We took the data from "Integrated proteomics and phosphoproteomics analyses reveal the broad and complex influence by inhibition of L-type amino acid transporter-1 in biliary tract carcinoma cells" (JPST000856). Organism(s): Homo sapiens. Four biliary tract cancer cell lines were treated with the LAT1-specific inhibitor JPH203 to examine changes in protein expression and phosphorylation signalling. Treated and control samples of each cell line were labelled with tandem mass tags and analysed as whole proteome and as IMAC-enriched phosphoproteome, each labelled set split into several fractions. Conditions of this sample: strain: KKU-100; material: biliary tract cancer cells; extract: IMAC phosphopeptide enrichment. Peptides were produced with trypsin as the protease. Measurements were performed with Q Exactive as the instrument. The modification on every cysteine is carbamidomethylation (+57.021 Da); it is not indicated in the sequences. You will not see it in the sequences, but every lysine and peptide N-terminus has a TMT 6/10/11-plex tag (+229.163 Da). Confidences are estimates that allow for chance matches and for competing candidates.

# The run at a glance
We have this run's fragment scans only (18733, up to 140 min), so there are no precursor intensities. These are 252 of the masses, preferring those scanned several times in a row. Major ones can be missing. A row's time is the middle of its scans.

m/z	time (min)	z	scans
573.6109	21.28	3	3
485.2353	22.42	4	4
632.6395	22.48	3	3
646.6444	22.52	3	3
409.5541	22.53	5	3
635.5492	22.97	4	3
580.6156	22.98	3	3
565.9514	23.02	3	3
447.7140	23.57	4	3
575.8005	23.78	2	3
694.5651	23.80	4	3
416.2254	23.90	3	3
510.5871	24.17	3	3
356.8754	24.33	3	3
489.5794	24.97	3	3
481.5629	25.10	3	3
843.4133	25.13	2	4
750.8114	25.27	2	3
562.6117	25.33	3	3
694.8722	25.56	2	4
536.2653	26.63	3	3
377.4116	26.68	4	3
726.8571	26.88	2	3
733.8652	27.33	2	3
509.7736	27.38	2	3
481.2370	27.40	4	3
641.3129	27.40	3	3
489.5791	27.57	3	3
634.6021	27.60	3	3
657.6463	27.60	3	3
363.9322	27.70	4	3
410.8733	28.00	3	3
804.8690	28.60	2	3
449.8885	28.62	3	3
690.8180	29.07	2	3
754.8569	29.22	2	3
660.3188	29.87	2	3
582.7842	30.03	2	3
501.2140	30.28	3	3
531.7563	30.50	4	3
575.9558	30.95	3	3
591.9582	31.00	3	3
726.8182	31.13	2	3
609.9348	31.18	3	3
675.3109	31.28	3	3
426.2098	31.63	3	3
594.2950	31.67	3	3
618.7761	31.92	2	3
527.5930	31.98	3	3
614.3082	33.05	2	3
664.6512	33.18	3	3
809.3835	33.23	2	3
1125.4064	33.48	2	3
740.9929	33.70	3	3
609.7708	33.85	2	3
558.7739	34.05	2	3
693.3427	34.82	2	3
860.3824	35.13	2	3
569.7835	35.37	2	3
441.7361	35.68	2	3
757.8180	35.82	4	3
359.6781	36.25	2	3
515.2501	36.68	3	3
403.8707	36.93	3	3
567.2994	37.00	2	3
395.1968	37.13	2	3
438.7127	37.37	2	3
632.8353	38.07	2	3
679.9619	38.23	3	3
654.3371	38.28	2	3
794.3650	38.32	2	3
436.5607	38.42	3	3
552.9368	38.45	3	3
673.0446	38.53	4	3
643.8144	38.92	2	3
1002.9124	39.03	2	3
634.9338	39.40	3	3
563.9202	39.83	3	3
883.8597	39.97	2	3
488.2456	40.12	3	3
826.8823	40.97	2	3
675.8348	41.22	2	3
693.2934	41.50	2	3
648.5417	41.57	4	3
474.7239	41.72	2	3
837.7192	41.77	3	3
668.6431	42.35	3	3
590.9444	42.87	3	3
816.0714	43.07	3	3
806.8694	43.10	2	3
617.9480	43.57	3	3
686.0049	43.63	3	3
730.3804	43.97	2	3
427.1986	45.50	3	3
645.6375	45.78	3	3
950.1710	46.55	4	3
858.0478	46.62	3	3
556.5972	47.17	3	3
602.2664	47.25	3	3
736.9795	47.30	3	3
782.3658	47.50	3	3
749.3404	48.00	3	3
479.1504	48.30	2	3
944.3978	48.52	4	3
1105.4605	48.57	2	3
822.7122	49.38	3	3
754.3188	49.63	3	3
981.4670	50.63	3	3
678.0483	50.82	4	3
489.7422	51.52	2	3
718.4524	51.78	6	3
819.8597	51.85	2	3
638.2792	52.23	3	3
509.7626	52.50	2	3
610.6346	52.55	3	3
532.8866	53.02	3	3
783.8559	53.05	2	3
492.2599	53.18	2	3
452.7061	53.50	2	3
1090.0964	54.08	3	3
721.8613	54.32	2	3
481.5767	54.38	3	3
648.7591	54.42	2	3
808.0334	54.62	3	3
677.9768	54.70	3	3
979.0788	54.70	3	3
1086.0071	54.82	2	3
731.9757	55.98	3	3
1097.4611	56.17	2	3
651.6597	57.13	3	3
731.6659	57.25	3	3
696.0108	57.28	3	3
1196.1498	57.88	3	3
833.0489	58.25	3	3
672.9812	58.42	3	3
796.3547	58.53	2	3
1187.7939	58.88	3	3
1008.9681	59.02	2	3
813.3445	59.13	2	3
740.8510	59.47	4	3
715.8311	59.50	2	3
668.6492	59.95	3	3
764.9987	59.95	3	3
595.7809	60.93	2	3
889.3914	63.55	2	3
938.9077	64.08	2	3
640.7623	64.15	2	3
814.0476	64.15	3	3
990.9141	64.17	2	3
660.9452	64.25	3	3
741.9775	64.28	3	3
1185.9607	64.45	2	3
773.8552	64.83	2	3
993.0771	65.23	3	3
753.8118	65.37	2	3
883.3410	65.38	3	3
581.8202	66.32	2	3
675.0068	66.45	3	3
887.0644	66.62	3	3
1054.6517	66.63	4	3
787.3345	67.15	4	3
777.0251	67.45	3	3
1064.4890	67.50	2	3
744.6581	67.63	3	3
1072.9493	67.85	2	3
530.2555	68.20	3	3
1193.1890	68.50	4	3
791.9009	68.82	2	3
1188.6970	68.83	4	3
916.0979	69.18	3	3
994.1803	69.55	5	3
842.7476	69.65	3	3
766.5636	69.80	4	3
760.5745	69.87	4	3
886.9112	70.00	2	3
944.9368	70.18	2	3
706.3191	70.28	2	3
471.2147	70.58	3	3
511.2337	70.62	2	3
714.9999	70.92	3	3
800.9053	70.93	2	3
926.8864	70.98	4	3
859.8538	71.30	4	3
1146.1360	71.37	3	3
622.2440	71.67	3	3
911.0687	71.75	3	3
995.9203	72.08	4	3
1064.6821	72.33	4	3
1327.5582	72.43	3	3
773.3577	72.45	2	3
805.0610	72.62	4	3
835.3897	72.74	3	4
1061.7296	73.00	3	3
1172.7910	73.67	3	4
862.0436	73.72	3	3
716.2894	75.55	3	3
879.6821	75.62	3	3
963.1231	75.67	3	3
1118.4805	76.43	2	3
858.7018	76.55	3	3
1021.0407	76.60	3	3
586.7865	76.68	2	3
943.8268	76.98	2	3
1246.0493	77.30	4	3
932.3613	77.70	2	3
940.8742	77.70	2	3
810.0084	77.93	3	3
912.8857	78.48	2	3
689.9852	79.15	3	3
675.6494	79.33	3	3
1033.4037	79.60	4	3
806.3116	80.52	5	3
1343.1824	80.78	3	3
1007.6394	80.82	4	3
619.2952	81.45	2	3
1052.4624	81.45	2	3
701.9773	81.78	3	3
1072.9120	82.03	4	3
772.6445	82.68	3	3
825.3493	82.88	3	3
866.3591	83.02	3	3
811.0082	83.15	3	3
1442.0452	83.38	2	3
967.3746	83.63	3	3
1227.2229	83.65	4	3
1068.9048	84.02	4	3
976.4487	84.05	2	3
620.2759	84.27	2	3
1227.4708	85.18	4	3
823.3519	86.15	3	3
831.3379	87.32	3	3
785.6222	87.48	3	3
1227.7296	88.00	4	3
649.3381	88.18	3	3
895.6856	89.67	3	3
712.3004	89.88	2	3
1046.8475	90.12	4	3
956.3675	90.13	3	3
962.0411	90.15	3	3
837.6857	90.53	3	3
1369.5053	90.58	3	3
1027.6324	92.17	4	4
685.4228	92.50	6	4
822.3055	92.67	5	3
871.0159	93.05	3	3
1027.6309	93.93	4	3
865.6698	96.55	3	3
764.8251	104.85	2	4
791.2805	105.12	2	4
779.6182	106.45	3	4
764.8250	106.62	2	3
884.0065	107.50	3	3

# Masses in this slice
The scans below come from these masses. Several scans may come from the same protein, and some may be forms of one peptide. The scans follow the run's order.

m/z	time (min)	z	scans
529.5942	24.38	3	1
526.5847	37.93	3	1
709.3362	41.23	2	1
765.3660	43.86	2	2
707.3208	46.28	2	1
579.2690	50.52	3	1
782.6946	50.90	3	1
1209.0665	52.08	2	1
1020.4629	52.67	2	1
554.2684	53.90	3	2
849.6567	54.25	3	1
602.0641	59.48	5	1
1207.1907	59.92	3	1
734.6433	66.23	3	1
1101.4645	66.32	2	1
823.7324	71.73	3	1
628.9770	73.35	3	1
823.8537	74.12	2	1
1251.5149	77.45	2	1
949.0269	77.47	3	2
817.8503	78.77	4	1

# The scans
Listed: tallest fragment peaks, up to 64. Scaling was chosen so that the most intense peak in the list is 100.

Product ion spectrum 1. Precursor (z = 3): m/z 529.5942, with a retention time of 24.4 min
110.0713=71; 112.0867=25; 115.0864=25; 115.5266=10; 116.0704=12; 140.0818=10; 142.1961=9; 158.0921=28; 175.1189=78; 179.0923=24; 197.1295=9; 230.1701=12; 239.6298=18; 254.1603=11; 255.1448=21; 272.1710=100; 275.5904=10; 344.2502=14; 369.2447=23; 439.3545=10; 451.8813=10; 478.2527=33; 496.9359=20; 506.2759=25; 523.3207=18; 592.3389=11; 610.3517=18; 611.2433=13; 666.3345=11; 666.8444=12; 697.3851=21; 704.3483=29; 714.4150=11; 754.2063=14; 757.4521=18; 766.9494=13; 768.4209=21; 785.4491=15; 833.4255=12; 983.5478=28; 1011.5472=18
Likeliest peptide: unidentified

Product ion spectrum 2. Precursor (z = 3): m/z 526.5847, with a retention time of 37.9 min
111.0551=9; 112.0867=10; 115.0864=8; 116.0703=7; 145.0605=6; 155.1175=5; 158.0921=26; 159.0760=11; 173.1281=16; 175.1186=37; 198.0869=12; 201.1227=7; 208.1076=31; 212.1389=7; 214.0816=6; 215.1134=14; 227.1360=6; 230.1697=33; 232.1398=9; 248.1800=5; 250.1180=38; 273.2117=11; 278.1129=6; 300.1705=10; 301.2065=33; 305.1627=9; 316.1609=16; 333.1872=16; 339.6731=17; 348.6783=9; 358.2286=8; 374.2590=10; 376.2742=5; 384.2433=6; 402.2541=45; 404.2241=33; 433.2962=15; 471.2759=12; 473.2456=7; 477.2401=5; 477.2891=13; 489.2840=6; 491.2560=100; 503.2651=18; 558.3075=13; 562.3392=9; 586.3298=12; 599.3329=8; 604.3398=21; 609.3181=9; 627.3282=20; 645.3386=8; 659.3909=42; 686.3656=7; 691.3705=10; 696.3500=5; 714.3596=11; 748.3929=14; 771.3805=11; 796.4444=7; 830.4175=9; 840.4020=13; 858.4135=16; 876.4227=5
Likeliest peptide: ATSS(+79.97)SSGSLSATGR (45%); alternatively ATSSS(+79.97)SGSLSATGR (25%); alternatively ATSSSS(+79.97)GSLSATGR (20%)
These differ only in where the modification sits.
Source protein: Lamin-B2 (LMNB2, Q03252)
Annotated peaks (first sequence):
m/z 112.0867: Imm-R-NH3
m/z 145.0605: int(SG)
m/z 158.0921: y1-NH3
m/z 159.0760: int(SA)
m/z 173.1281: int(SL-CO)
m/z 175.1186: y1
m/z 201.1227: int(SL)
m/z 215.1134: y2-NH3
m/z 230.1697: tag ion
m/z 232.1398: y2
m/z 273.2117: a1
m/z 301.2065: b1
m/z 316.1609: y3-NH3
m/z 333.1872: y3
m/z 374.2590: a2
m/z 384.2433: b2-H2O
m/z 402.2541: b2
m/z 404.2241: y4
m/z 471.2759: b3-H2O
m/z 473.2456: y5-H2O
m/z 489.2840: b3
m/z 491.2560: y5
m/z 558.3075: b4-H3PO4
m/z 586.3298: y6-H2O
m/z 604.3398: y6
m/z 645.3386: b5-H3PO4
m/z 691.3705: y7
m/z 748.3929: y8
m/z 876.4227: b8-H3PO4

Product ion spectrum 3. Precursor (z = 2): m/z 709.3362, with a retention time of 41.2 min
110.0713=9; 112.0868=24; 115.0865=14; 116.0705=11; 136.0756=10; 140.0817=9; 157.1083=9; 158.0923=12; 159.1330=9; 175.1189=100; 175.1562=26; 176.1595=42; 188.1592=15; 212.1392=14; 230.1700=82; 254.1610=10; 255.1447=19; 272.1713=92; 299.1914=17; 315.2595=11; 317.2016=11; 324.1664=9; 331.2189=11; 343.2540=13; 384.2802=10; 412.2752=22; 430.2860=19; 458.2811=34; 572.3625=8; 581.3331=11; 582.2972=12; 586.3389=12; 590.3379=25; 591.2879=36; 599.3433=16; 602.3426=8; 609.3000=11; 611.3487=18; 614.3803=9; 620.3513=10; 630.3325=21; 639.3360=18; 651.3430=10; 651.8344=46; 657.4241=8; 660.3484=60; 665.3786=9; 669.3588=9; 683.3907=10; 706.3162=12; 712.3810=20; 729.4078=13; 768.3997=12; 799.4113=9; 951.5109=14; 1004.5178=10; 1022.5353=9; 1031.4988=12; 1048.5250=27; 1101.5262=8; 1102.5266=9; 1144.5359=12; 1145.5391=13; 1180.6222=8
Likeliest peptide: IDRDSYS(+79.97)PR (98%)
Source protein: Protein SCAF11 (SCAF11, Q99590)
Annotated peaks:
m/z 112.0868: Imm-R-NH3
m/z 136.0756: Imm-Y
m/z 157.1083: y1-H2O
m/z 158.0923: y1-NH3
m/z 175.1189: y1
m/z 230.1700: tag ion
m/z 254.1610: y2-H2O
m/z 255.1447: y2-NH3
m/z 272.1713: y2
m/z 315.2595: a1
m/z 343.2540: b1
m/z 430.2860: a2
m/z 458.2811: b2
m/z 591.2879: y5-H3PO4
m/z 614.3803: b3
m/z 660.3484: parent-H3PO4^2+
m/z 706.3162: y6-H3PO4
m/z 712.3810: b4-NH3
m/z 729.4078: b4
m/z 799.4113: b5-NH3
m/z 1048.5250: b7-H3PO4

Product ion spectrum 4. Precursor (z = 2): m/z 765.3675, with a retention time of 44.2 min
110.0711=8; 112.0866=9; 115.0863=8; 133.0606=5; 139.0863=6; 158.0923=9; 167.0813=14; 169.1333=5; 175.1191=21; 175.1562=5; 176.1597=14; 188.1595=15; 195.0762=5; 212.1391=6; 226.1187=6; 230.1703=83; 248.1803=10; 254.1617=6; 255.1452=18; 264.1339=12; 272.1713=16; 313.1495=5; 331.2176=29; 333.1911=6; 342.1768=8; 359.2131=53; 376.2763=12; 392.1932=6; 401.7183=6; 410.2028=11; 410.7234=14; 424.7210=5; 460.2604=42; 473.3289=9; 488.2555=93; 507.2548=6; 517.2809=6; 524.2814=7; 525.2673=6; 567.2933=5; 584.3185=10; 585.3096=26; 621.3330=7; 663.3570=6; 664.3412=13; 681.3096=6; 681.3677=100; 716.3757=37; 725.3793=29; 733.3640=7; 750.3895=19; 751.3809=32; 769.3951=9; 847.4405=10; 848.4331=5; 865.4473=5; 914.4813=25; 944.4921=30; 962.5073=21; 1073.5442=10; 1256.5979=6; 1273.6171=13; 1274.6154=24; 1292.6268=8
Likeliest peptide: EEPPS(+79.97)PPQSPR (99%)
Source protein: Heat shock factor protein 1 (HSF1, Q00613)
Annotated peaks:
m/z 112.0866: Imm-R-NH3
m/z 158.0923: y1-NH3
m/z 175.1191: y1
m/z 226.1187: int(PQ)
m/z 230.1703: tag ion
m/z 254.1617: y2-H2O
m/z 255.1452: y2-NH3
m/z 272.1713: y2
m/z 313.1495: int(PQS)
m/z 331.2176: a1
m/z 342.1768: y3-NH3
m/z 359.2131: b1
m/z 410.2028: int(PPQS)
m/z 460.2604: a2
m/z 488.2555: b2
m/z 507.2548: int(PPQSP)
m/z 567.2933: b3-H2O
m/z 584.3185: y5
m/z 585.3096: b3
m/z 663.3570: y6-H2O
m/z 681.3677: y6
m/z 716.3757: parent-H3PO4^2+
m/z 750.3895: y7-H3PO4
m/z 751.3809: b5-H3PO4
m/z 847.4405: y8-H3PO4
m/z 848.4331: b6-H3PO4
m/z 944.4921: y9-H3PO4
m/z 1073.5442: b8-H3PO4

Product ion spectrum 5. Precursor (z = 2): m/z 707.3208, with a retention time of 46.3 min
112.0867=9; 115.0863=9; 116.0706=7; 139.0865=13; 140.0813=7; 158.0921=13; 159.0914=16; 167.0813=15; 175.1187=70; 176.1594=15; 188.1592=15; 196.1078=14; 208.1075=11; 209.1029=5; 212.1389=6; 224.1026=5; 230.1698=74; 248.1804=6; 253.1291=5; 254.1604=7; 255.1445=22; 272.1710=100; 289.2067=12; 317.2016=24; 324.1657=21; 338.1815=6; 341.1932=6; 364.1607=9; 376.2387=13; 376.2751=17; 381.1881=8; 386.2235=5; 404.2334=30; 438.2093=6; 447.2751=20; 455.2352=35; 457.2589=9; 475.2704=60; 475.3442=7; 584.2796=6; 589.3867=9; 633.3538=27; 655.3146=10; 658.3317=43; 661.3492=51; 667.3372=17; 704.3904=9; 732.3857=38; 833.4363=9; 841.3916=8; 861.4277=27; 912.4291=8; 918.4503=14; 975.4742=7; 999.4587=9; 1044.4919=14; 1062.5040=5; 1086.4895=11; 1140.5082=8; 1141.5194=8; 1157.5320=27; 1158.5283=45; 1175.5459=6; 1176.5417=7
Likeliest peptide: SSAWAEGGS(+79.97)PR (99%)
Source protein: Junction-mediating and -regulatory protein (JMY, Q8N9B5)
Annotated peaks:
m/z 112.0867: Imm-R-NH3
m/z 158.0921: y1-NH3
m/z 159.0914: Imm-W
m/z 175.1187: y1
m/z 230.1698: tag ion
m/z 254.1604: y2-H2O
m/z 255.1445: y2-NH3
m/z 272.1710: y2
m/z 289.2067: a1
m/z 317.2016: b1
m/z 341.1932: y3-H3PO4
m/z 376.2387: a2
m/z 386.2235: b2-H2O
m/z 404.2334: b2
m/z 447.2751: a3
m/z 455.2352: y5-H3PO4
m/z 457.2589: b3-H2O
m/z 475.2704: b3
m/z 584.2796: y6-H3PO4
m/z 633.3538: a4
m/z 655.3146: y7-H3PO4
m/z 658.3317: parent-H3PO4^2+
m/z 661.3492: b4
m/z 704.3904: a5
m/z 732.3857: b5
m/z 833.4363: a6
m/z 841.3916: y8-H3PO4
m/z 861.4277: b6
m/z 912.4291: y9-H3PO4
m/z 918.4503: b7
m/z 975.4742: b8
m/z 999.4587: y10-H3PO4
m/z 1044.4919: b9-H3PO4

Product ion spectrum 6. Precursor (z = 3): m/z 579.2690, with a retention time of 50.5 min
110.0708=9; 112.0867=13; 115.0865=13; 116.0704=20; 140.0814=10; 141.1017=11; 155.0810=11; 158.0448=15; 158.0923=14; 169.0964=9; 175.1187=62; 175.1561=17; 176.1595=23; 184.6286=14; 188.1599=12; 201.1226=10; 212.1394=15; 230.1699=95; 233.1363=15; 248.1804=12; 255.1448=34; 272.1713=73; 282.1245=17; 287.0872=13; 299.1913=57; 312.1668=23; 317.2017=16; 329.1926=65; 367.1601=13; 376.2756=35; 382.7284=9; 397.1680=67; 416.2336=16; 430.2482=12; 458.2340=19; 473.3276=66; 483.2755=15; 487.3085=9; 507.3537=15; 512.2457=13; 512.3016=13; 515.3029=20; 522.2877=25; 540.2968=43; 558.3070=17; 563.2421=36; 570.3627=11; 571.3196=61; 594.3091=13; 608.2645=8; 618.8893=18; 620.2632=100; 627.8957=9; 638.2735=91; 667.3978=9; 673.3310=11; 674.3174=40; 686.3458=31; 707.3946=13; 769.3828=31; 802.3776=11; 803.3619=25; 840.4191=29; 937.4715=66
Likeliest peptide: S(+79.97)PSGPPAM(+15.99)DLEGPR (98%)
Source protein: Amyloid-beta A4 precursor protein-binding family A member 3 (APBA3, O96018)
Annotated peaks:
m/z 112.0867: Imm-R-NH3
m/z 141.1017: int(PA-CO)
m/z 155.0810: int(GP)
m/z 158.0923: y1-NH3
m/z 169.0964: int(PA)
m/z 175.1187: y1
m/z 230.1699: tag ion
m/z 255.1448: y2-NH3
m/z 272.1713: y2
m/z 312.1668: y3-NH3
m/z 329.1926: y3
m/z 397.1680: b1
m/z 458.2340: y4
m/z 483.2755: b3-H3PO4
m/z 540.2968: b4-H3PO4
m/z 563.2421: b3-H2O
m/z 571.3196: y5
m/z 620.2632: b4-H2O
m/z 638.2735: b4
m/z 686.3458: y6
m/z 769.3828: y7-CH4SO
m/z 840.4191: y8-CH4SO
m/z 937.4715: y9-CH4SO

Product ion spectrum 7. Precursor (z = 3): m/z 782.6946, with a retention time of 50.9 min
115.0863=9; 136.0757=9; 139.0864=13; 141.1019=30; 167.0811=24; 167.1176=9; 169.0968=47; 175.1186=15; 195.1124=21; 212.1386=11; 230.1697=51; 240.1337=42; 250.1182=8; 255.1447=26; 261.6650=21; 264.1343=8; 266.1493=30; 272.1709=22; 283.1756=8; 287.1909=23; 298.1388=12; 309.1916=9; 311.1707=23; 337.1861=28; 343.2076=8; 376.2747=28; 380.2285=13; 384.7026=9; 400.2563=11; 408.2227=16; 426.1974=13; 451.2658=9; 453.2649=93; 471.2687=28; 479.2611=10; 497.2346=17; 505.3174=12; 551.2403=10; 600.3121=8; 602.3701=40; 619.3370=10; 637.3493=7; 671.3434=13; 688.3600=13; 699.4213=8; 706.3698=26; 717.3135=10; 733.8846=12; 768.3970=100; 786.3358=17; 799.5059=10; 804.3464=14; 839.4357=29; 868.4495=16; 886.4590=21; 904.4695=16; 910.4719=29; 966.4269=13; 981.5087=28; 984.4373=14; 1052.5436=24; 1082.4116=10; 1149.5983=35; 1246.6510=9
Likeliest peptide: GPS(+79.97)PSS(+79.97)PTPPAAAAPAEQAPR (90%)
Source protein: Glucocorticoid-induced transcript 1 protein (GLCCI1, Q86VQ1)
Annotated peaks:
m/z 141.1019: int(PA-CO)
m/z 167.1176: int(PP-CO)
m/z 169.0968: int(PA)
m/z 175.1186: y1
m/z 195.1124: int(PP)
m/z 230.1697: tag ion
m/z 240.1337: int(PAA)
m/z 255.1447: y2-NH3
m/z 266.1493: int(PPA)
m/z 272.1709: y2
m/z 287.1909: b1
m/z 298.1388: int(PAE)
m/z 311.1707: int(PAAA)
m/z 337.1861: int(PPAA)
m/z 343.2076: y3
m/z 384.7026: y7^2+
m/z 408.2227: int(PPAAA)
m/z 426.1974: int(PAEQ)
m/z 453.2649: b3-H3PO4
m/z 471.2687: y4
m/z 479.2611: int(PPAAAA)
m/z 497.2346: int(PAEQA)
m/z 551.2403: b3
m/z 600.3121: y5
m/z 637.3493: b5-H3PO4
m/z 671.3434: y6
m/z 717.3135: b5-H2O
m/z 768.3970: y7
m/z 804.3464: b6-H3PO4
m/z 839.4357: y8
m/z 910.4719: y9
m/z 981.5087: y10
m/z 1052.5436: y11
m/z 1082.4116: b8-H2O
m/z 1149.5983: y12
m/z 1246.6510: y13

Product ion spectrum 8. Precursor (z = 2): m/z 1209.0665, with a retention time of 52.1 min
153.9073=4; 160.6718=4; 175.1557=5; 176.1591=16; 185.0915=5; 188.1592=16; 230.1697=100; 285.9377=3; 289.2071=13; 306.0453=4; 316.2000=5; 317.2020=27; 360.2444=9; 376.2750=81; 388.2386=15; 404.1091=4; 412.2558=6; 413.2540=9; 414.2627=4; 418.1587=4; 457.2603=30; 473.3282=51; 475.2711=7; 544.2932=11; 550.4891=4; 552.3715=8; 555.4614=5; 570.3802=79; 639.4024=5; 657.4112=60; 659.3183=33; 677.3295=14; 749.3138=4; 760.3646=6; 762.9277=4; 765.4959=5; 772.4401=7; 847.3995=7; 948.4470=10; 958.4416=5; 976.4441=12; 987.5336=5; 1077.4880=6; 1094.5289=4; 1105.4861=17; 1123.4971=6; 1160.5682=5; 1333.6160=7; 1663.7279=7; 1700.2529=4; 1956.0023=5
Likeliest peptide: SASSDT(+79.97)SEELNSQDSPPK (55%); alternatively SASSDTS(+79.97)EELNSQDSPPK (30%); alternatively another sequence or form (15%)
These differ only in where the modification sits.
Source protein: Na(+)/H(+) exchange regulatory cofactor NHE-RF1 (NHERF1, O14745)
Annotated peaks (first sequence):
m/z 185.0915: int(SP)
m/z 230.1697: tag ion
m/z 289.2071: a1
m/z 317.2020: b1
m/z 360.2444: a2
m/z 376.2750: y1
m/z 388.2386: b2
m/z 418.1587: int(SQDS)
m/z 457.2603: b3-H2O
m/z 473.3282: y2
m/z 475.2711: b3
m/z 544.2932: b4-H2O
m/z 552.3715: y3-H2O
m/z 570.3802: y3
m/z 639.4024: y4-H2O
m/z 657.4112: y4
m/z 659.3183: b5-H2O
m/z 677.3295: b5
m/z 760.3646: b6-H3PO4
m/z 772.4401: y5
m/z 847.3995: b7-H3PO4
m/z 976.4441: b8-H3PO4
m/z 987.5336: y7
m/z 1105.4861: b9-H3PO4

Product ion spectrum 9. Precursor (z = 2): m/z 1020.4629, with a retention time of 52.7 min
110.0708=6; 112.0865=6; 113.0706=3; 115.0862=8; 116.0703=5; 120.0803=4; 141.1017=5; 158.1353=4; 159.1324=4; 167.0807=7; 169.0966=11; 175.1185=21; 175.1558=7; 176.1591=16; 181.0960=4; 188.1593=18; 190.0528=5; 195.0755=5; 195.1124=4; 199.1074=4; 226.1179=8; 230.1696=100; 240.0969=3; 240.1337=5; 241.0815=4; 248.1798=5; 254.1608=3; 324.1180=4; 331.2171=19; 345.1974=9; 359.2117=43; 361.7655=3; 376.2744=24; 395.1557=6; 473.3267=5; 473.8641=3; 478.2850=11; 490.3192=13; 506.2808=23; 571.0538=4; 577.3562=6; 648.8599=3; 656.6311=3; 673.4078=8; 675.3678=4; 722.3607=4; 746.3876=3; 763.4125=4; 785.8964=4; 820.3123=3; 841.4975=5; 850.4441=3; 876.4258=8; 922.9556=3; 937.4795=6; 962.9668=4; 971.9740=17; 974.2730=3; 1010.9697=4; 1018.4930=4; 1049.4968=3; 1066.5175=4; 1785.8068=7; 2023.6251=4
Likeliest peptide: EFVS(+79.97)SDESSSGENK (65%); alternatively EFVSS(+79.97)DESSSGENK (35%)
These differ only in where the modification sits.
Source protein: FACT complex subunit SSRP1 (SSRP1, Q08945)
Annotated peaks (first sequence):
m/z 120.0803: Imm-F
m/z 230.1696: tag ion
m/z 331.2171: a1
m/z 359.2117: b1
m/z 376.2744: y1
m/z 478.2850: a2
m/z 490.3192: y2
m/z 506.2808: b2
m/z 577.3562: a3
m/z 746.3876: y5-NH3
m/z 763.4125: y5
m/z 850.4441: y6
m/z 876.4258: b6-H3PO4
m/z 937.4795: y7
m/z 1049.4968: y8-NH3
m/z 1066.5175: y8

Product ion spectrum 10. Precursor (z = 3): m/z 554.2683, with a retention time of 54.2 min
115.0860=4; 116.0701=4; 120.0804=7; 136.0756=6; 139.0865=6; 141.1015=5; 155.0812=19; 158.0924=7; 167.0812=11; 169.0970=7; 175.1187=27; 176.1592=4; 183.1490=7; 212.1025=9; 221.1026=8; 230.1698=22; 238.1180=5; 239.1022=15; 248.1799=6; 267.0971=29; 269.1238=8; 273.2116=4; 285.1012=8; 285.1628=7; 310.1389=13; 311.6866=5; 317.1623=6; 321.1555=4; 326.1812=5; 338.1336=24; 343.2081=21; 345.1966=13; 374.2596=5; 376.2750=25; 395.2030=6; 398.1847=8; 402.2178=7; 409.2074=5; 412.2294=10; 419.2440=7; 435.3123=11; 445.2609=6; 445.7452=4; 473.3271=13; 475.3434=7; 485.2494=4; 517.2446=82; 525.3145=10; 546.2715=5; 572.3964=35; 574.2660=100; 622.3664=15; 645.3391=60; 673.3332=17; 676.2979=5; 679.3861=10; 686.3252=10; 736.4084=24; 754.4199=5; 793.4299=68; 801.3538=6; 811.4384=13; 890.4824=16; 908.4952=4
Likeliest peptide: DGDGVPGGGPLS(+79.97)PAR (99%)
Source protein: Rho guanine nucleotide exchange factor 1 (ARHGEF1, Q92888)
Annotated peaks:
m/z 141.1015: int(PA-CO)
m/z 155.0812: int(PG)
m/z 158.0924: y1-NH3
m/z 169.0970: int(PA)
m/z 175.1187: y1
m/z 212.1025: int(PGG)
m/z 230.1698: tag ion
m/z 269.1238: int(PGGG)
m/z 311.6866: y6-H3PO4^2+
m/z 326.1812: y3-NH3
m/z 343.2081: y3
m/z 345.1966: b1
m/z 402.2178: b2
m/z 412.2294: y4-H3PO4
m/z 445.7452: y10-H3PO4^2+
m/z 517.2446: b3
m/z 525.3145: y5-H3PO4
m/z 546.2715: a4
m/z 574.2660: b4
m/z 622.3664: y6-H3PO4
m/z 645.3391: a5
m/z 673.3332: b5
m/z 679.3861: y7-H3PO4
m/z 736.4084: y8-H3PO4
m/z 793.4299: y9-H3PO4
m/z 890.4824: y10-H3PO4

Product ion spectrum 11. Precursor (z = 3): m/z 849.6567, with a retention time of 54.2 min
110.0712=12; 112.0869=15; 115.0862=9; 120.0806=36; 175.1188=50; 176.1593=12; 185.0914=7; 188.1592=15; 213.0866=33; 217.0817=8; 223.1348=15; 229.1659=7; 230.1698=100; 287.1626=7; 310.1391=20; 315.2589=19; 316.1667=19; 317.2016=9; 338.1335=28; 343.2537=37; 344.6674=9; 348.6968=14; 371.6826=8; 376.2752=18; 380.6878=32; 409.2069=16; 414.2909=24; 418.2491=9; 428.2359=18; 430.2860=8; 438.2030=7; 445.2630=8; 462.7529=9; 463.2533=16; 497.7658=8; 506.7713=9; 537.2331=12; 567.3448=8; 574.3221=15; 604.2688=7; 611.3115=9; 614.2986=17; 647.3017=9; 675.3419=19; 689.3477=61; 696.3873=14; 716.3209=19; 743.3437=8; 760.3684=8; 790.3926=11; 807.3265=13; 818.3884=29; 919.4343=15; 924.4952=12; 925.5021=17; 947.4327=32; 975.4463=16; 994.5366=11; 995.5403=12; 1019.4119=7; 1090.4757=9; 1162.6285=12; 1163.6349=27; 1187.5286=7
Likeliest peptide: IACDEEFS(+79.97)DS(+79.97)EDEGEGGRR (99%)
Source protein: Histone deacetylase 2 (HDAC2, Q92769)
Annotated peaks:
m/z 112.0869: Imm-R-NH3
m/z 120.0806: Imm-F
m/z 175.1188: y1
m/z 223.1348: y4^2+
m/z 230.1698: tag ion
m/z 315.2589: a1
m/z 316.1667: y6^2+
m/z 343.2537: b1
m/z 371.6826: y7-H2O^2+
m/z 380.6878: y7^2+
m/z 414.2909: b2
m/z 428.2359: y4-NH3
m/z 438.2030: y8^2+
m/z 445.2630: y4
m/z 537.2331: y10-H3PO4^2+
m/z 574.3221: b3
m/z 614.2986: y6-NH3
m/z 689.3477: b4
m/z 743.3437: y7-NH3
m/z 760.3684: y7
m/z 790.3926: a5
m/z 818.3884: b5
m/z 919.4343: a6
m/z 947.4327: b6

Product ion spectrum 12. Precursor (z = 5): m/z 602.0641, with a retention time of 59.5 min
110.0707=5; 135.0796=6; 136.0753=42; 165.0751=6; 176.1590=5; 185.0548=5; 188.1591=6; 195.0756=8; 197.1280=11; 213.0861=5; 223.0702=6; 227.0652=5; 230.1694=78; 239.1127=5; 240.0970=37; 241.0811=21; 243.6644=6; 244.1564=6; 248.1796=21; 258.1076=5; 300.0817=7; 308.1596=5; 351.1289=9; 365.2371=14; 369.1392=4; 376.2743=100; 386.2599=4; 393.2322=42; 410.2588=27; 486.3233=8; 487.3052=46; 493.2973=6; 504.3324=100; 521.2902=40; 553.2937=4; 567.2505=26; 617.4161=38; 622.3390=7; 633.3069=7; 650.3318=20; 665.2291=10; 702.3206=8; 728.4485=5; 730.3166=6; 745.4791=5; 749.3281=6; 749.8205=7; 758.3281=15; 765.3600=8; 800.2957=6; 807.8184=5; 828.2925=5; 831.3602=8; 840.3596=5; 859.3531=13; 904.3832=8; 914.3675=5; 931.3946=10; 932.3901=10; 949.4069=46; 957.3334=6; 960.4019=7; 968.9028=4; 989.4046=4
Likeliest peptide: YQEDS(+79.97)DPERS(+79.97)DYEEQQLQK with an M+1 precursor (55%); alternatively YQEDS(+79.97)DPERSDY(+79.97)EEQQLQK with an M+1 precursor (40%)
These differ only in where the modification sits.
Source protein: RNA demethylase ALKBH5 (ALKBH5, Q6P6C2)
Annotated peaks (first sequence):
m/z 136.0753: Imm-Y
m/z 213.0861: int(DP)
m/z 230.1694: tag ion
m/z 240.0970: int(QE-H2O)
m/z 244.1564: y2-NH3^2+
m/z 258.1076: int(QE)
m/z 365.2371: a1
m/z 376.2743: y1
m/z 393.2322: b1
m/z 486.3233: y2-H2O
m/z 487.3052: y2-NH3
m/z 493.2973: a2
m/z 504.3324: y2
m/z 521.2902: b2
m/z 617.4161: y3
m/z 622.3390: a3
m/z 633.3069: b3-NH3
m/z 650.3318: b3
m/z 665.2291: int(PERS(+79.97)D)
m/z 728.4485: y4-NH3
m/z 745.4791: y4
m/z 765.3600: b4
m/z 828.2925: int(PERS(+79.97)DY)
m/z 949.4069: b6-H3PO4

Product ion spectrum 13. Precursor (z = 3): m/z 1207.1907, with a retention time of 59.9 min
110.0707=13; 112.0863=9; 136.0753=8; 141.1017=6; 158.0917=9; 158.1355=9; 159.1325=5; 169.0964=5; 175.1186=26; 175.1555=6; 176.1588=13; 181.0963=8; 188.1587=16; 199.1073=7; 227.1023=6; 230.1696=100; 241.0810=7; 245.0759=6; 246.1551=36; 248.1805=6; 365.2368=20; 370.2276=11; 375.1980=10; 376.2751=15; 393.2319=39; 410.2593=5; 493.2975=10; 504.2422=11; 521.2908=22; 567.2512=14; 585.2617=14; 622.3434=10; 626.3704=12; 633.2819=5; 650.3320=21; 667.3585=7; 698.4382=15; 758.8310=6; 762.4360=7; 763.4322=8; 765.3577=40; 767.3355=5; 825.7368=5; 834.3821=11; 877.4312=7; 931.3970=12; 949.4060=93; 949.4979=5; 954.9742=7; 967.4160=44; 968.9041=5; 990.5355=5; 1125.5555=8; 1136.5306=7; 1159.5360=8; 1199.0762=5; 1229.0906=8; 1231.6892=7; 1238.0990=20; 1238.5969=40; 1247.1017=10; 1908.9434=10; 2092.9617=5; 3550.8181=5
Likeliest peptide: YQEDS(+79.97)DPERS(+79.97)DYEEQQLQKEEEAR (85%); alternatively YQEDSDPERS(+79.97)DY(+79.97)EEQQLQKEEEAR (10%)
These differ only in where the modification sits.
Source protein: RNA demethylase ALKBH5 (ALKBH5, Q6P6C2)
Annotated peaks (first sequence):
m/z 112.0863: Imm-R-NH3
m/z 136.0753: Imm-Y
m/z 158.0917: y1-NH3
m/z 175.1186: y1
m/z 199.1073: int(PE-CO)
m/z 227.1023: int(PE)
m/z 230.1696: tag ion
m/z 245.0759: int(ED)
m/z 246.1551: y2
m/z 365.2368: a1
m/z 375.1980: y3
m/z 393.2319: b1
m/z 493.2975: a2
m/z 504.2422: y4
m/z 521.2908: b2
m/z 622.3434: a3
m/z 633.2819: y5
m/z 650.3320: b3
m/z 765.3577: b4
m/z 834.3821: b5-H3PO4
m/z 949.4060: b6-H3PO4
m/z 954.9742: y13^2+
m/z 990.5355: y6
m/z 1231.6892: y8
m/z 1238.0990: y18-H3PO4^2+
m/z 1238.5969: y18-H3PO4^2+ iso1
m/z 1908.9434: y13

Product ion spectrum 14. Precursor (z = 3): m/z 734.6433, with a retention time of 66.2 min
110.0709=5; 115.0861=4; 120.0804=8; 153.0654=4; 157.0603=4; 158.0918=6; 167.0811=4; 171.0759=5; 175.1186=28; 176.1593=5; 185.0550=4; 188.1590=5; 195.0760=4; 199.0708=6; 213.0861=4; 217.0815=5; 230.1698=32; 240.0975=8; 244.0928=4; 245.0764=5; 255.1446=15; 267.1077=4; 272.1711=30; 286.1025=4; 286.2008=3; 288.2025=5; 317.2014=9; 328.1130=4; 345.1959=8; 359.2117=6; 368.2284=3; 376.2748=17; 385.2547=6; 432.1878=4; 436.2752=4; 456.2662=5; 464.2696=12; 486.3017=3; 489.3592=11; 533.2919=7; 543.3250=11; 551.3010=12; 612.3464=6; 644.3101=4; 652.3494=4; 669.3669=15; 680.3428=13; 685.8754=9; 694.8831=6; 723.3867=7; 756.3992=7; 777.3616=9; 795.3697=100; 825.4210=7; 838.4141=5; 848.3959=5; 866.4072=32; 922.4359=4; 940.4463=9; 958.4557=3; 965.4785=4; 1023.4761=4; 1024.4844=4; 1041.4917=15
Likeliest peptide: SFSEDAVT(+79.97)DSSGS(+79.97)GTLPR (90%); alternatively SFSEDAVTDS(+79.97)SGS(+79.97)GTLPR (5%)
These differ only in where the modification sits.
Source protein: Inverted formin-2 (INF2, Q27J81)
Annotated peaks (first sequence):
m/z 120.0804: Imm-F
m/z 158.0918: y1-NH3
m/z 175.1186: y1
m/z 199.0708: int(SE-H2O)
m/z 217.0815: int(SE)
m/z 230.1698: tag ion
m/z 245.0764: int(ED)
m/z 255.1446: y2-NH3
m/z 272.1711: y2
m/z 317.2014: b1
m/z 368.2284: y3-NH3
m/z 385.2547: y3
m/z 436.2752: a2
m/z 464.2696: b2
m/z 486.3017: y4
m/z 533.2919: b3-H2O
m/z 543.3250: y5
m/z 551.3010: b3
m/z 612.3464: y6-H3PO4
m/z 652.3494: a4
m/z 669.3669: y7-H3PO4
m/z 680.3428: b4
m/z 756.3992: y8-H3PO4
m/z 777.3616: b5-H2O
m/z 795.3697: b5
m/z 838.4141: a6
m/z 848.3959: b6-H2O
m/z 866.4072: b6
m/z 958.4557: y10-H3PO4
m/z 965.4785: b7

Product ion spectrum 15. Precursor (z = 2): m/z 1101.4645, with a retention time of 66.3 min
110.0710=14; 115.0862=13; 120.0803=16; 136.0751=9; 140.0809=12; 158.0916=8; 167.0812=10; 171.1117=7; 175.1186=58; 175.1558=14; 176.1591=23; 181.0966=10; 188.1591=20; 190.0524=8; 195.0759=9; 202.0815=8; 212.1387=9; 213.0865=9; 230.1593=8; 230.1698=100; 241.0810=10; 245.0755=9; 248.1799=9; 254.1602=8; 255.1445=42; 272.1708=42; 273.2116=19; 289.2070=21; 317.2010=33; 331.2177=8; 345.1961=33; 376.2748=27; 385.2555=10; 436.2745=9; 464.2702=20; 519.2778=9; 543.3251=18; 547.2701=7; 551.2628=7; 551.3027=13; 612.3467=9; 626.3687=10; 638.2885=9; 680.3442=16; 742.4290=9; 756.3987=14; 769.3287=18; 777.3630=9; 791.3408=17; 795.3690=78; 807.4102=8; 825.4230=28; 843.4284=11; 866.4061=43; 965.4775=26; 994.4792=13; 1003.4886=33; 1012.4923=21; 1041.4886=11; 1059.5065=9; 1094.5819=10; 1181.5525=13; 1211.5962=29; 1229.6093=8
Likeliest peptide: SFSEDAVTDS(+79.97)SGS(+79.97)GTLPR (45%); alternatively SFSEDAVT(+79.97)DSSGS(+79.97)GTLPR (40%); alternatively another sequence or form (15%)
These differ only in where the modification sits.
Source protein: Inverted formin-2 (INF2, Q27J81)
Annotated peaks (first sequence):
m/z 120.0803: Imm-F
m/z 158.0916: y1-NH3
m/z 171.1117: int(AV)
m/z 175.1186: y1
m/z 230.1698: tag ion
m/z 245.0755: int(ED)
m/z 254.1602: y2-H2O
m/z 255.1445: y2-NH3
m/z 272.1708: y2
m/z 289.2070: a1
m/z 317.2010: b1
m/z 385.2555: y3
m/z 436.2745: a2
m/z 464.2702: b2
m/z 543.3251: y5
m/z 551.3027: b3
m/z 612.3467: y6-H3PO4
m/z 680.3442: b4
m/z 756.3987: y8-H3PO4
m/z 777.3630: b5-H2O
m/z 795.3690: b5
m/z 866.4061: b6
m/z 965.4775: b7
m/z 1181.5525: b9

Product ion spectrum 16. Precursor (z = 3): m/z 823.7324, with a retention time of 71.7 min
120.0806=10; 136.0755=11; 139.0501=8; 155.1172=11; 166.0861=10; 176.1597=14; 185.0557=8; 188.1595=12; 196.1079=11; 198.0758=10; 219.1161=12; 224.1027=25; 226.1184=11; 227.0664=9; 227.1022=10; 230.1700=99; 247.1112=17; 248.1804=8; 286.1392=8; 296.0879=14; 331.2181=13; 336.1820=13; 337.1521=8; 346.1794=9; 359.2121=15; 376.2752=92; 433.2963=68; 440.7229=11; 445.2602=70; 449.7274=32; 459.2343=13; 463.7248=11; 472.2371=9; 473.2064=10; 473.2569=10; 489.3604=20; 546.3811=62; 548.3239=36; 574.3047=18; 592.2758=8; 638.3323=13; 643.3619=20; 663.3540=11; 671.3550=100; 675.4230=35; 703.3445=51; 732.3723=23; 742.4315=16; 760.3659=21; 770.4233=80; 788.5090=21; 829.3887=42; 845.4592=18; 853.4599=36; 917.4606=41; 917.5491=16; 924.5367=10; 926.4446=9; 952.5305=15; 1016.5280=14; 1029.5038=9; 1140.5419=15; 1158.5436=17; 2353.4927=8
Likeliest peptide: ENTEGS(+79.97)PQEDGVELEGLK (99%)
Source protein: DNA topoisomerase 2-alpha (TOP2A, P11388)
Annotated peaks:
m/z 230.1700: tag ion
m/z 286.1392: int(GVE)
m/z 331.2181: a1
m/z 359.2121: b1
m/z 376.2752: y1
m/z 445.2602: a2
m/z 473.2569: b2
m/z 489.3604: y2
m/z 546.3811: y3
m/z 574.3047: b3
m/z 675.4230: y4
m/z 703.3445: b4
m/z 732.3723: a5
m/z 760.3659: b5
m/z 788.5090: y5
m/z 829.3887: b6-H3PO4
m/z 917.5491: y6
m/z 926.4446: b7-H3PO4

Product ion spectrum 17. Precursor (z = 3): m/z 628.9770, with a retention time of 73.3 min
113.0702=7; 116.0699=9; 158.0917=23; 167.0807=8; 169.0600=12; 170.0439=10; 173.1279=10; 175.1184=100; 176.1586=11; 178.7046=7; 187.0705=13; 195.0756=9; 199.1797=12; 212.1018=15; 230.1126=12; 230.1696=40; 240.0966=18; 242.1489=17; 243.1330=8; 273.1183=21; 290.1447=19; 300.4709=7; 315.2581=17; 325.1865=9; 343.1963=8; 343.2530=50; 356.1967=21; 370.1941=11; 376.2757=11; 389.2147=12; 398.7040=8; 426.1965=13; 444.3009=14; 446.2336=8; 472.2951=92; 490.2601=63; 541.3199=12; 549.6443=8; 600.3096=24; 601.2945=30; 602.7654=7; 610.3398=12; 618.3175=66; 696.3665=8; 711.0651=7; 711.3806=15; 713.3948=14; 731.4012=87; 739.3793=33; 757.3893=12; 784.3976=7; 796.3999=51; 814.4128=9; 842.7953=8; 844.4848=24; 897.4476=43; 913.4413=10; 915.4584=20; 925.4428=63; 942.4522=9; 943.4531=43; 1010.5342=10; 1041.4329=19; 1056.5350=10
Likeliest peptide: LES(+79.97)SEGEIIQTVDR (50%); alternatively LESS(+79.97)EGEIIQTVDR (50%)
These differ only in where the modification sits.
Source protein: Protein SCAF11 (SCAF11, Q99590)
Annotated peaks (first sequence):
m/z 158.0917: y1-NH3
m/z 169.0600: int(EG-H2O)
m/z 175.1184: y1
m/z 187.0705: int(EG)
m/z 212.1018: int(QT-H2O)
m/z 230.1126: int(QT)
m/z 230.1696: tag ion
m/z 242.1489: int(IQ)
m/z 243.1330: int(EI)
m/z 273.1183: y2-NH3
m/z 290.1447: y2
m/z 315.2581: a1
m/z 325.1865: int(IQT-H2O)
m/z 343.1963: int(IQT)
m/z 343.2530: b1
m/z 389.2147: y3
m/z 444.3009: a2
m/z 472.2951: b2
m/z 490.2601: y4
m/z 541.3199: b3-H3PO4
m/z 600.3096: y5-H2O
m/z 601.2945: y5-NH3
m/z 618.3175: y5
m/z 713.3948: y6-H2O
m/z 731.4012: y6
m/z 757.3893: b5-H3PO4
m/z 814.4128: b6-H3PO4
m/z 844.4848: y7
m/z 943.4531: b7-H3PO4
m/z 1041.4329: b7
m/z 1056.5350: b8-H3PO4

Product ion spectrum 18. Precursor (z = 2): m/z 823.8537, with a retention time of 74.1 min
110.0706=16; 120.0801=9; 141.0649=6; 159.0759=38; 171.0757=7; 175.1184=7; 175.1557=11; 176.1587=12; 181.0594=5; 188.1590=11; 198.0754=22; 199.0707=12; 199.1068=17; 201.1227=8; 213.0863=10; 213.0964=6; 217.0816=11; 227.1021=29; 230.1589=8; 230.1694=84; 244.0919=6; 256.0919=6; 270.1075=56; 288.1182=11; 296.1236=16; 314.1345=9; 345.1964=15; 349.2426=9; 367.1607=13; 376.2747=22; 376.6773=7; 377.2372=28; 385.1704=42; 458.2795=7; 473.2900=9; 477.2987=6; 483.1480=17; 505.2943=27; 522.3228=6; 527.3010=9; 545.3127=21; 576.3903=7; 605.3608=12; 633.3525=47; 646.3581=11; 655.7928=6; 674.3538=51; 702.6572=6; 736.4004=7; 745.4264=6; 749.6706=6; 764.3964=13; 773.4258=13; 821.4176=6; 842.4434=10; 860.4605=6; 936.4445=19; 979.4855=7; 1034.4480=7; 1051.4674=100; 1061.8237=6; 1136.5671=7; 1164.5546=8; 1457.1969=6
Likeliest peptide: FQQMGDDLPES(+79.97)A (99%)
Source protein: mRNA turnover protein 4 homolog (MRTO4, Q9UKD2)
Annotated peaks:
m/z 120.0801: Imm-F
m/z 159.0759: y2-H3PO4
m/z 230.1694: tag ion
m/z 288.1182: y3-H3PO4
m/z 349.2426: a1
m/z 377.2372: b1
m/z 385.1704: y4-H3PO4
m/z 477.2987: a2
m/z 483.1480: y4
m/z 505.2943: b2
m/z 605.3608: a3
m/z 633.3525: b3
m/z 736.4004: a4
m/z 764.3964: b4
m/z 821.4176: b5
m/z 936.4445: b6
m/z 1034.4480: b7-NH3
m/z 1051.4674: b7
m/z 1164.5546: b8

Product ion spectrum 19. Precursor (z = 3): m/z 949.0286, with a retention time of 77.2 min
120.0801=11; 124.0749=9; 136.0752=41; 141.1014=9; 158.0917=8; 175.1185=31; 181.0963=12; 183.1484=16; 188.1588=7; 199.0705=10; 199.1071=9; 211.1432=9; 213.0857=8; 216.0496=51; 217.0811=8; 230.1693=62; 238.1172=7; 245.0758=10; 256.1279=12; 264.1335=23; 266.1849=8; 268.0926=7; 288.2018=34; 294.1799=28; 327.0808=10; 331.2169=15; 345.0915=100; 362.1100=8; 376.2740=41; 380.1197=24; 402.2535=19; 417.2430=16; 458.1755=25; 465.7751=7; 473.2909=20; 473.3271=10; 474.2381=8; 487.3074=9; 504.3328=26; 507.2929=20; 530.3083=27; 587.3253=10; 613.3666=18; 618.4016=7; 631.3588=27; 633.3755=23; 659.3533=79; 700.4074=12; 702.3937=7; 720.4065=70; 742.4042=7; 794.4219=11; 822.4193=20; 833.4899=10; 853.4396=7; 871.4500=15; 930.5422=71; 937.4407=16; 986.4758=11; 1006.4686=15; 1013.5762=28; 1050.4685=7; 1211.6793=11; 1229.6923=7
Likeliest peptide: TAAGEYDS(+79.97)VS(+79.97)ES(+79.97)EDEEM(+15.99)LEIR (95%)
Source protein: GTP-binding protein 4 (GTPBP4, Q9BZE4)
Annotated peaks:
m/z 136.0752: Imm-Y
m/z 158.0917: y1-NH3
m/z 175.1185: y1
m/z 230.1693: tag ion
m/z 288.2018: y2
m/z 331.2169: b1
m/z 402.2535: b2
m/z 417.2430: y3
m/z 473.2909: b3
m/z 530.3083: b4
m/z 613.3666: y5-CH4SO
m/z 631.3588: a5
m/z 659.3533: b5
m/z 742.4042: y6-CH4SO
m/z 794.4219: a6
m/z 822.4193: b6
m/z 871.4500: y7-CH4SO
m/z 937.4407: b7
m/z 986.4758: y8-CH4SO
m/z 1006.4686: b8-H3PO4
m/z 1050.4685: y8

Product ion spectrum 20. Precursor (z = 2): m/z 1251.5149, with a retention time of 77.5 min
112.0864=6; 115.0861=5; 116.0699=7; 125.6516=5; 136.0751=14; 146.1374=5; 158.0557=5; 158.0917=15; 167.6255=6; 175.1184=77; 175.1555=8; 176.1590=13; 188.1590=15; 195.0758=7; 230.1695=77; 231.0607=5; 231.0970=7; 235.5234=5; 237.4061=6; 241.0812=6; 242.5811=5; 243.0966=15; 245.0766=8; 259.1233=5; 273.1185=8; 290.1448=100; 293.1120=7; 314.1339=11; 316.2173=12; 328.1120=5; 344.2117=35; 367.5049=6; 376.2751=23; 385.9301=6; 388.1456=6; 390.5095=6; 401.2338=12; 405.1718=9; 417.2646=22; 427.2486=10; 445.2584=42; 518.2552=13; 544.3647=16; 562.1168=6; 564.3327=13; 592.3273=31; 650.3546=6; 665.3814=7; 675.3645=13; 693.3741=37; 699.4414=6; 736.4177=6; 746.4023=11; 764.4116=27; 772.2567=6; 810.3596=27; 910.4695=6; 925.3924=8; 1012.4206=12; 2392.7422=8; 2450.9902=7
Likeliest peptide: NTFTAWS(+79.97)DEESDYEIDDR (98%)
Source protein: La-related protein 1 (LARP1, Q6PKG0)
Annotated peaks:
m/z 112.0864: Imm-R-NH3
m/z 136.0751: Imm-Y
m/z 158.0917: y1-NH3
m/z 175.1184: y1
m/z 230.1695: tag ion
m/z 231.0607: int(DD)
m/z 245.0766: int(DE)
m/z 273.1185: y2-NH3
m/z 290.1448: y2
m/z 293.1120: int(YE)
m/z 316.2173: a1
m/z 344.2117: b1
m/z 388.1456: y3-NH3
m/z 405.1718: y3
m/z 417.2646: a2
m/z 427.2486: b2-H2O
m/z 445.2584: b2
m/z 518.2552: y4
m/z 564.3327: a3
m/z 592.3273: b3
m/z 665.3814: a4
m/z 675.3645: b4-H2O
m/z 693.3741: b4
m/z 736.4177: a5
m/z 746.4023: b5-H2O
m/z 764.4116: b5
m/z 810.3596: y6
m/z 925.3924: y7
m/z 1012.4206: y8

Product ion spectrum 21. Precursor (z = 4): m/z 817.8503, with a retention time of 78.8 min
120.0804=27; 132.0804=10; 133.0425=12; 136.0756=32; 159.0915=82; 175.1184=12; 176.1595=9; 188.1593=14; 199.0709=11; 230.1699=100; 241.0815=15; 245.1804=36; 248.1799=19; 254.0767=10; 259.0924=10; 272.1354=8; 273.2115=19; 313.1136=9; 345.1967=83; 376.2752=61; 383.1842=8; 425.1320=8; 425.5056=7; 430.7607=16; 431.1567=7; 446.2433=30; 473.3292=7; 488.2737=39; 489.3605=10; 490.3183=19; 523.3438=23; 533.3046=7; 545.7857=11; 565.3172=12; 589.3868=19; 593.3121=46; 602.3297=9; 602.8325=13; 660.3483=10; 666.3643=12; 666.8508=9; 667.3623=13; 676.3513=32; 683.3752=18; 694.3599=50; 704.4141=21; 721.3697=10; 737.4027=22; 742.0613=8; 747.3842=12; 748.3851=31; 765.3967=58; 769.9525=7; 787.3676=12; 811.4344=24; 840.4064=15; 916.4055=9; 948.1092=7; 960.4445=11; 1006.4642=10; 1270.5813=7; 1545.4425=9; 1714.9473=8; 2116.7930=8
Likeliest peptide: NTFTAWS(+79.97)DEES(+79.97)DYEIDDRDVNK with an M+1 precursor (60%); alternatively N(+0.98)T(+79.97)FT(+79.97)AWSDEESDYEIDDRDVNK (20%); alternatively NTFT(+79.97)AWSDEES(+79.97)DYEIDDRDVNK with an M+1 precursor (10%)
Source protein: La-related protein 1 (LARP1, Q6PKG0)
Annotated peaks (first sequence):
m/z 120.0804: Imm-F
m/z 136.0756: Imm-Y
m/z 159.0915: Imm-W
m/z 230.1699: tag ion
m/z 376.2752: y1
m/z 430.7607: y5^2+
m/z 488.2737: y6^2+
m/z 490.3183: y2
m/z 545.7857: y7^2+
m/z 589.3868: y3
m/z 602.3297: y8^2+
m/z 602.8325: y8^2+ iso1
m/z 666.8508: y9^2+
m/z 676.3513: b4-NH3
m/z 704.4141: y4
m/z 747.3842: b5-NH3
m/z 748.3851: y10^2+
m/z 840.4064: y12-H3PO4^2+

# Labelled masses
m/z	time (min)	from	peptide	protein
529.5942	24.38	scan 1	not assigned	-
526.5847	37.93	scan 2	ATSS(+79.97)SSGSLSATGR (site uncertain)	LMNB2
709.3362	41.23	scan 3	IDRDSYS(+79.97)PR	SCAF11
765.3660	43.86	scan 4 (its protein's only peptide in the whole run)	EEPPS(+79.97)PPQSPR	HSF1 (rests on one peptide)
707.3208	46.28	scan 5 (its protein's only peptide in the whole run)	SSAWAEGGS(+79.97)PR	JMY (rests on one peptide)
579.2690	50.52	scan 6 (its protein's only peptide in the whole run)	S(+79.97)PSGPPAM(+15.99)DLEGPR	APBA3 (rests on one peptide)
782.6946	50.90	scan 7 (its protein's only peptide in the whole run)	GPS(+79.97)PSS(+79.97)PTPPAAAAPAEQAPR	GLCCI1 (rests on one peptide)
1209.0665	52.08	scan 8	SASSDT(+79.97)SEELNSQDSPPK (site uncertain)	NHERF1
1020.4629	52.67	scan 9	EFVS(+79.97)SDESSSGENK (site uncertain)	SSRP1
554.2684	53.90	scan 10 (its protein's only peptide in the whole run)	DGDGVPGGGPLS(+79.97)PAR	ARHGEF1 (rests on one peptide)
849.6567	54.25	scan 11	IACDEEFS(+79.97)DS(+79.97)EDEGEGGRR	HDAC2
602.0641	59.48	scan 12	YQEDS(+79.97)DPERS(+79.97)DYEEQQLQK with an M+1 precursor (site uncertain)	ALKBH5
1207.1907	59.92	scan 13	YQEDS(+79.97)DPERS(+79.97)DYEEQQLQKEEEAR (site uncertain)	ALKBH5
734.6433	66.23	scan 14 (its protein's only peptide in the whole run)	SFSEDAVT(+79.97)DSSGS(+79.97)GTLPR (site uncertain)	INF2 (rests on one peptide)
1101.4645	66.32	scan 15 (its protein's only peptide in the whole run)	SFSEDAVTDS(+79.97)SGS(+79.97)GTLPR (site uncertain)	INF2 (rests on one peptide)
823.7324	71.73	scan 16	ENTEGS(+79.97)PQEDGVELEGLK	TOP2A
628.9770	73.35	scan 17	LES(+79.97)SEGEIIQTVDR (site uncertain)	SCAF11
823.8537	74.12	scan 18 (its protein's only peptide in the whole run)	FQQMGDDLPES(+79.97)A	MRTO4 (rests on one peptide)
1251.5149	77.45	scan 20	NTFTAWS(+79.97)DEESDYEIDDR	LARP1
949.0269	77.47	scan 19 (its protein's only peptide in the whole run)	TAAGEYDS(+79.97)VS(+79.97)ES(+79.97)EDEEM(+15.99)LEIR	GTPBP4 (rests on one peptide)
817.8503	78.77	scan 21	NTFTAWS(+79.97)DEES(+79.97)DYEIDDRDVNK with an M+1 precursor (modification uncertain)	LARP1

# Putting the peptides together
- Scans 3 and 17: 2 peptides of Protein SCAF11 (SCAF11, Q99590). These scans cover residues 611-624 and 957-965 of its 1463 residues.
- Scans 12 and 13: 2 peptides of RNA demethylase ALKBH5 (ALKBH5, Q6P6C2). These scans cover residues 60-83 of its 394 residues.
- Scans 20 and 21: 2 peptides of La-related protein 1 (LARP1, Q6PKG0). These scans cover residues 621-642 of its 1096 residues.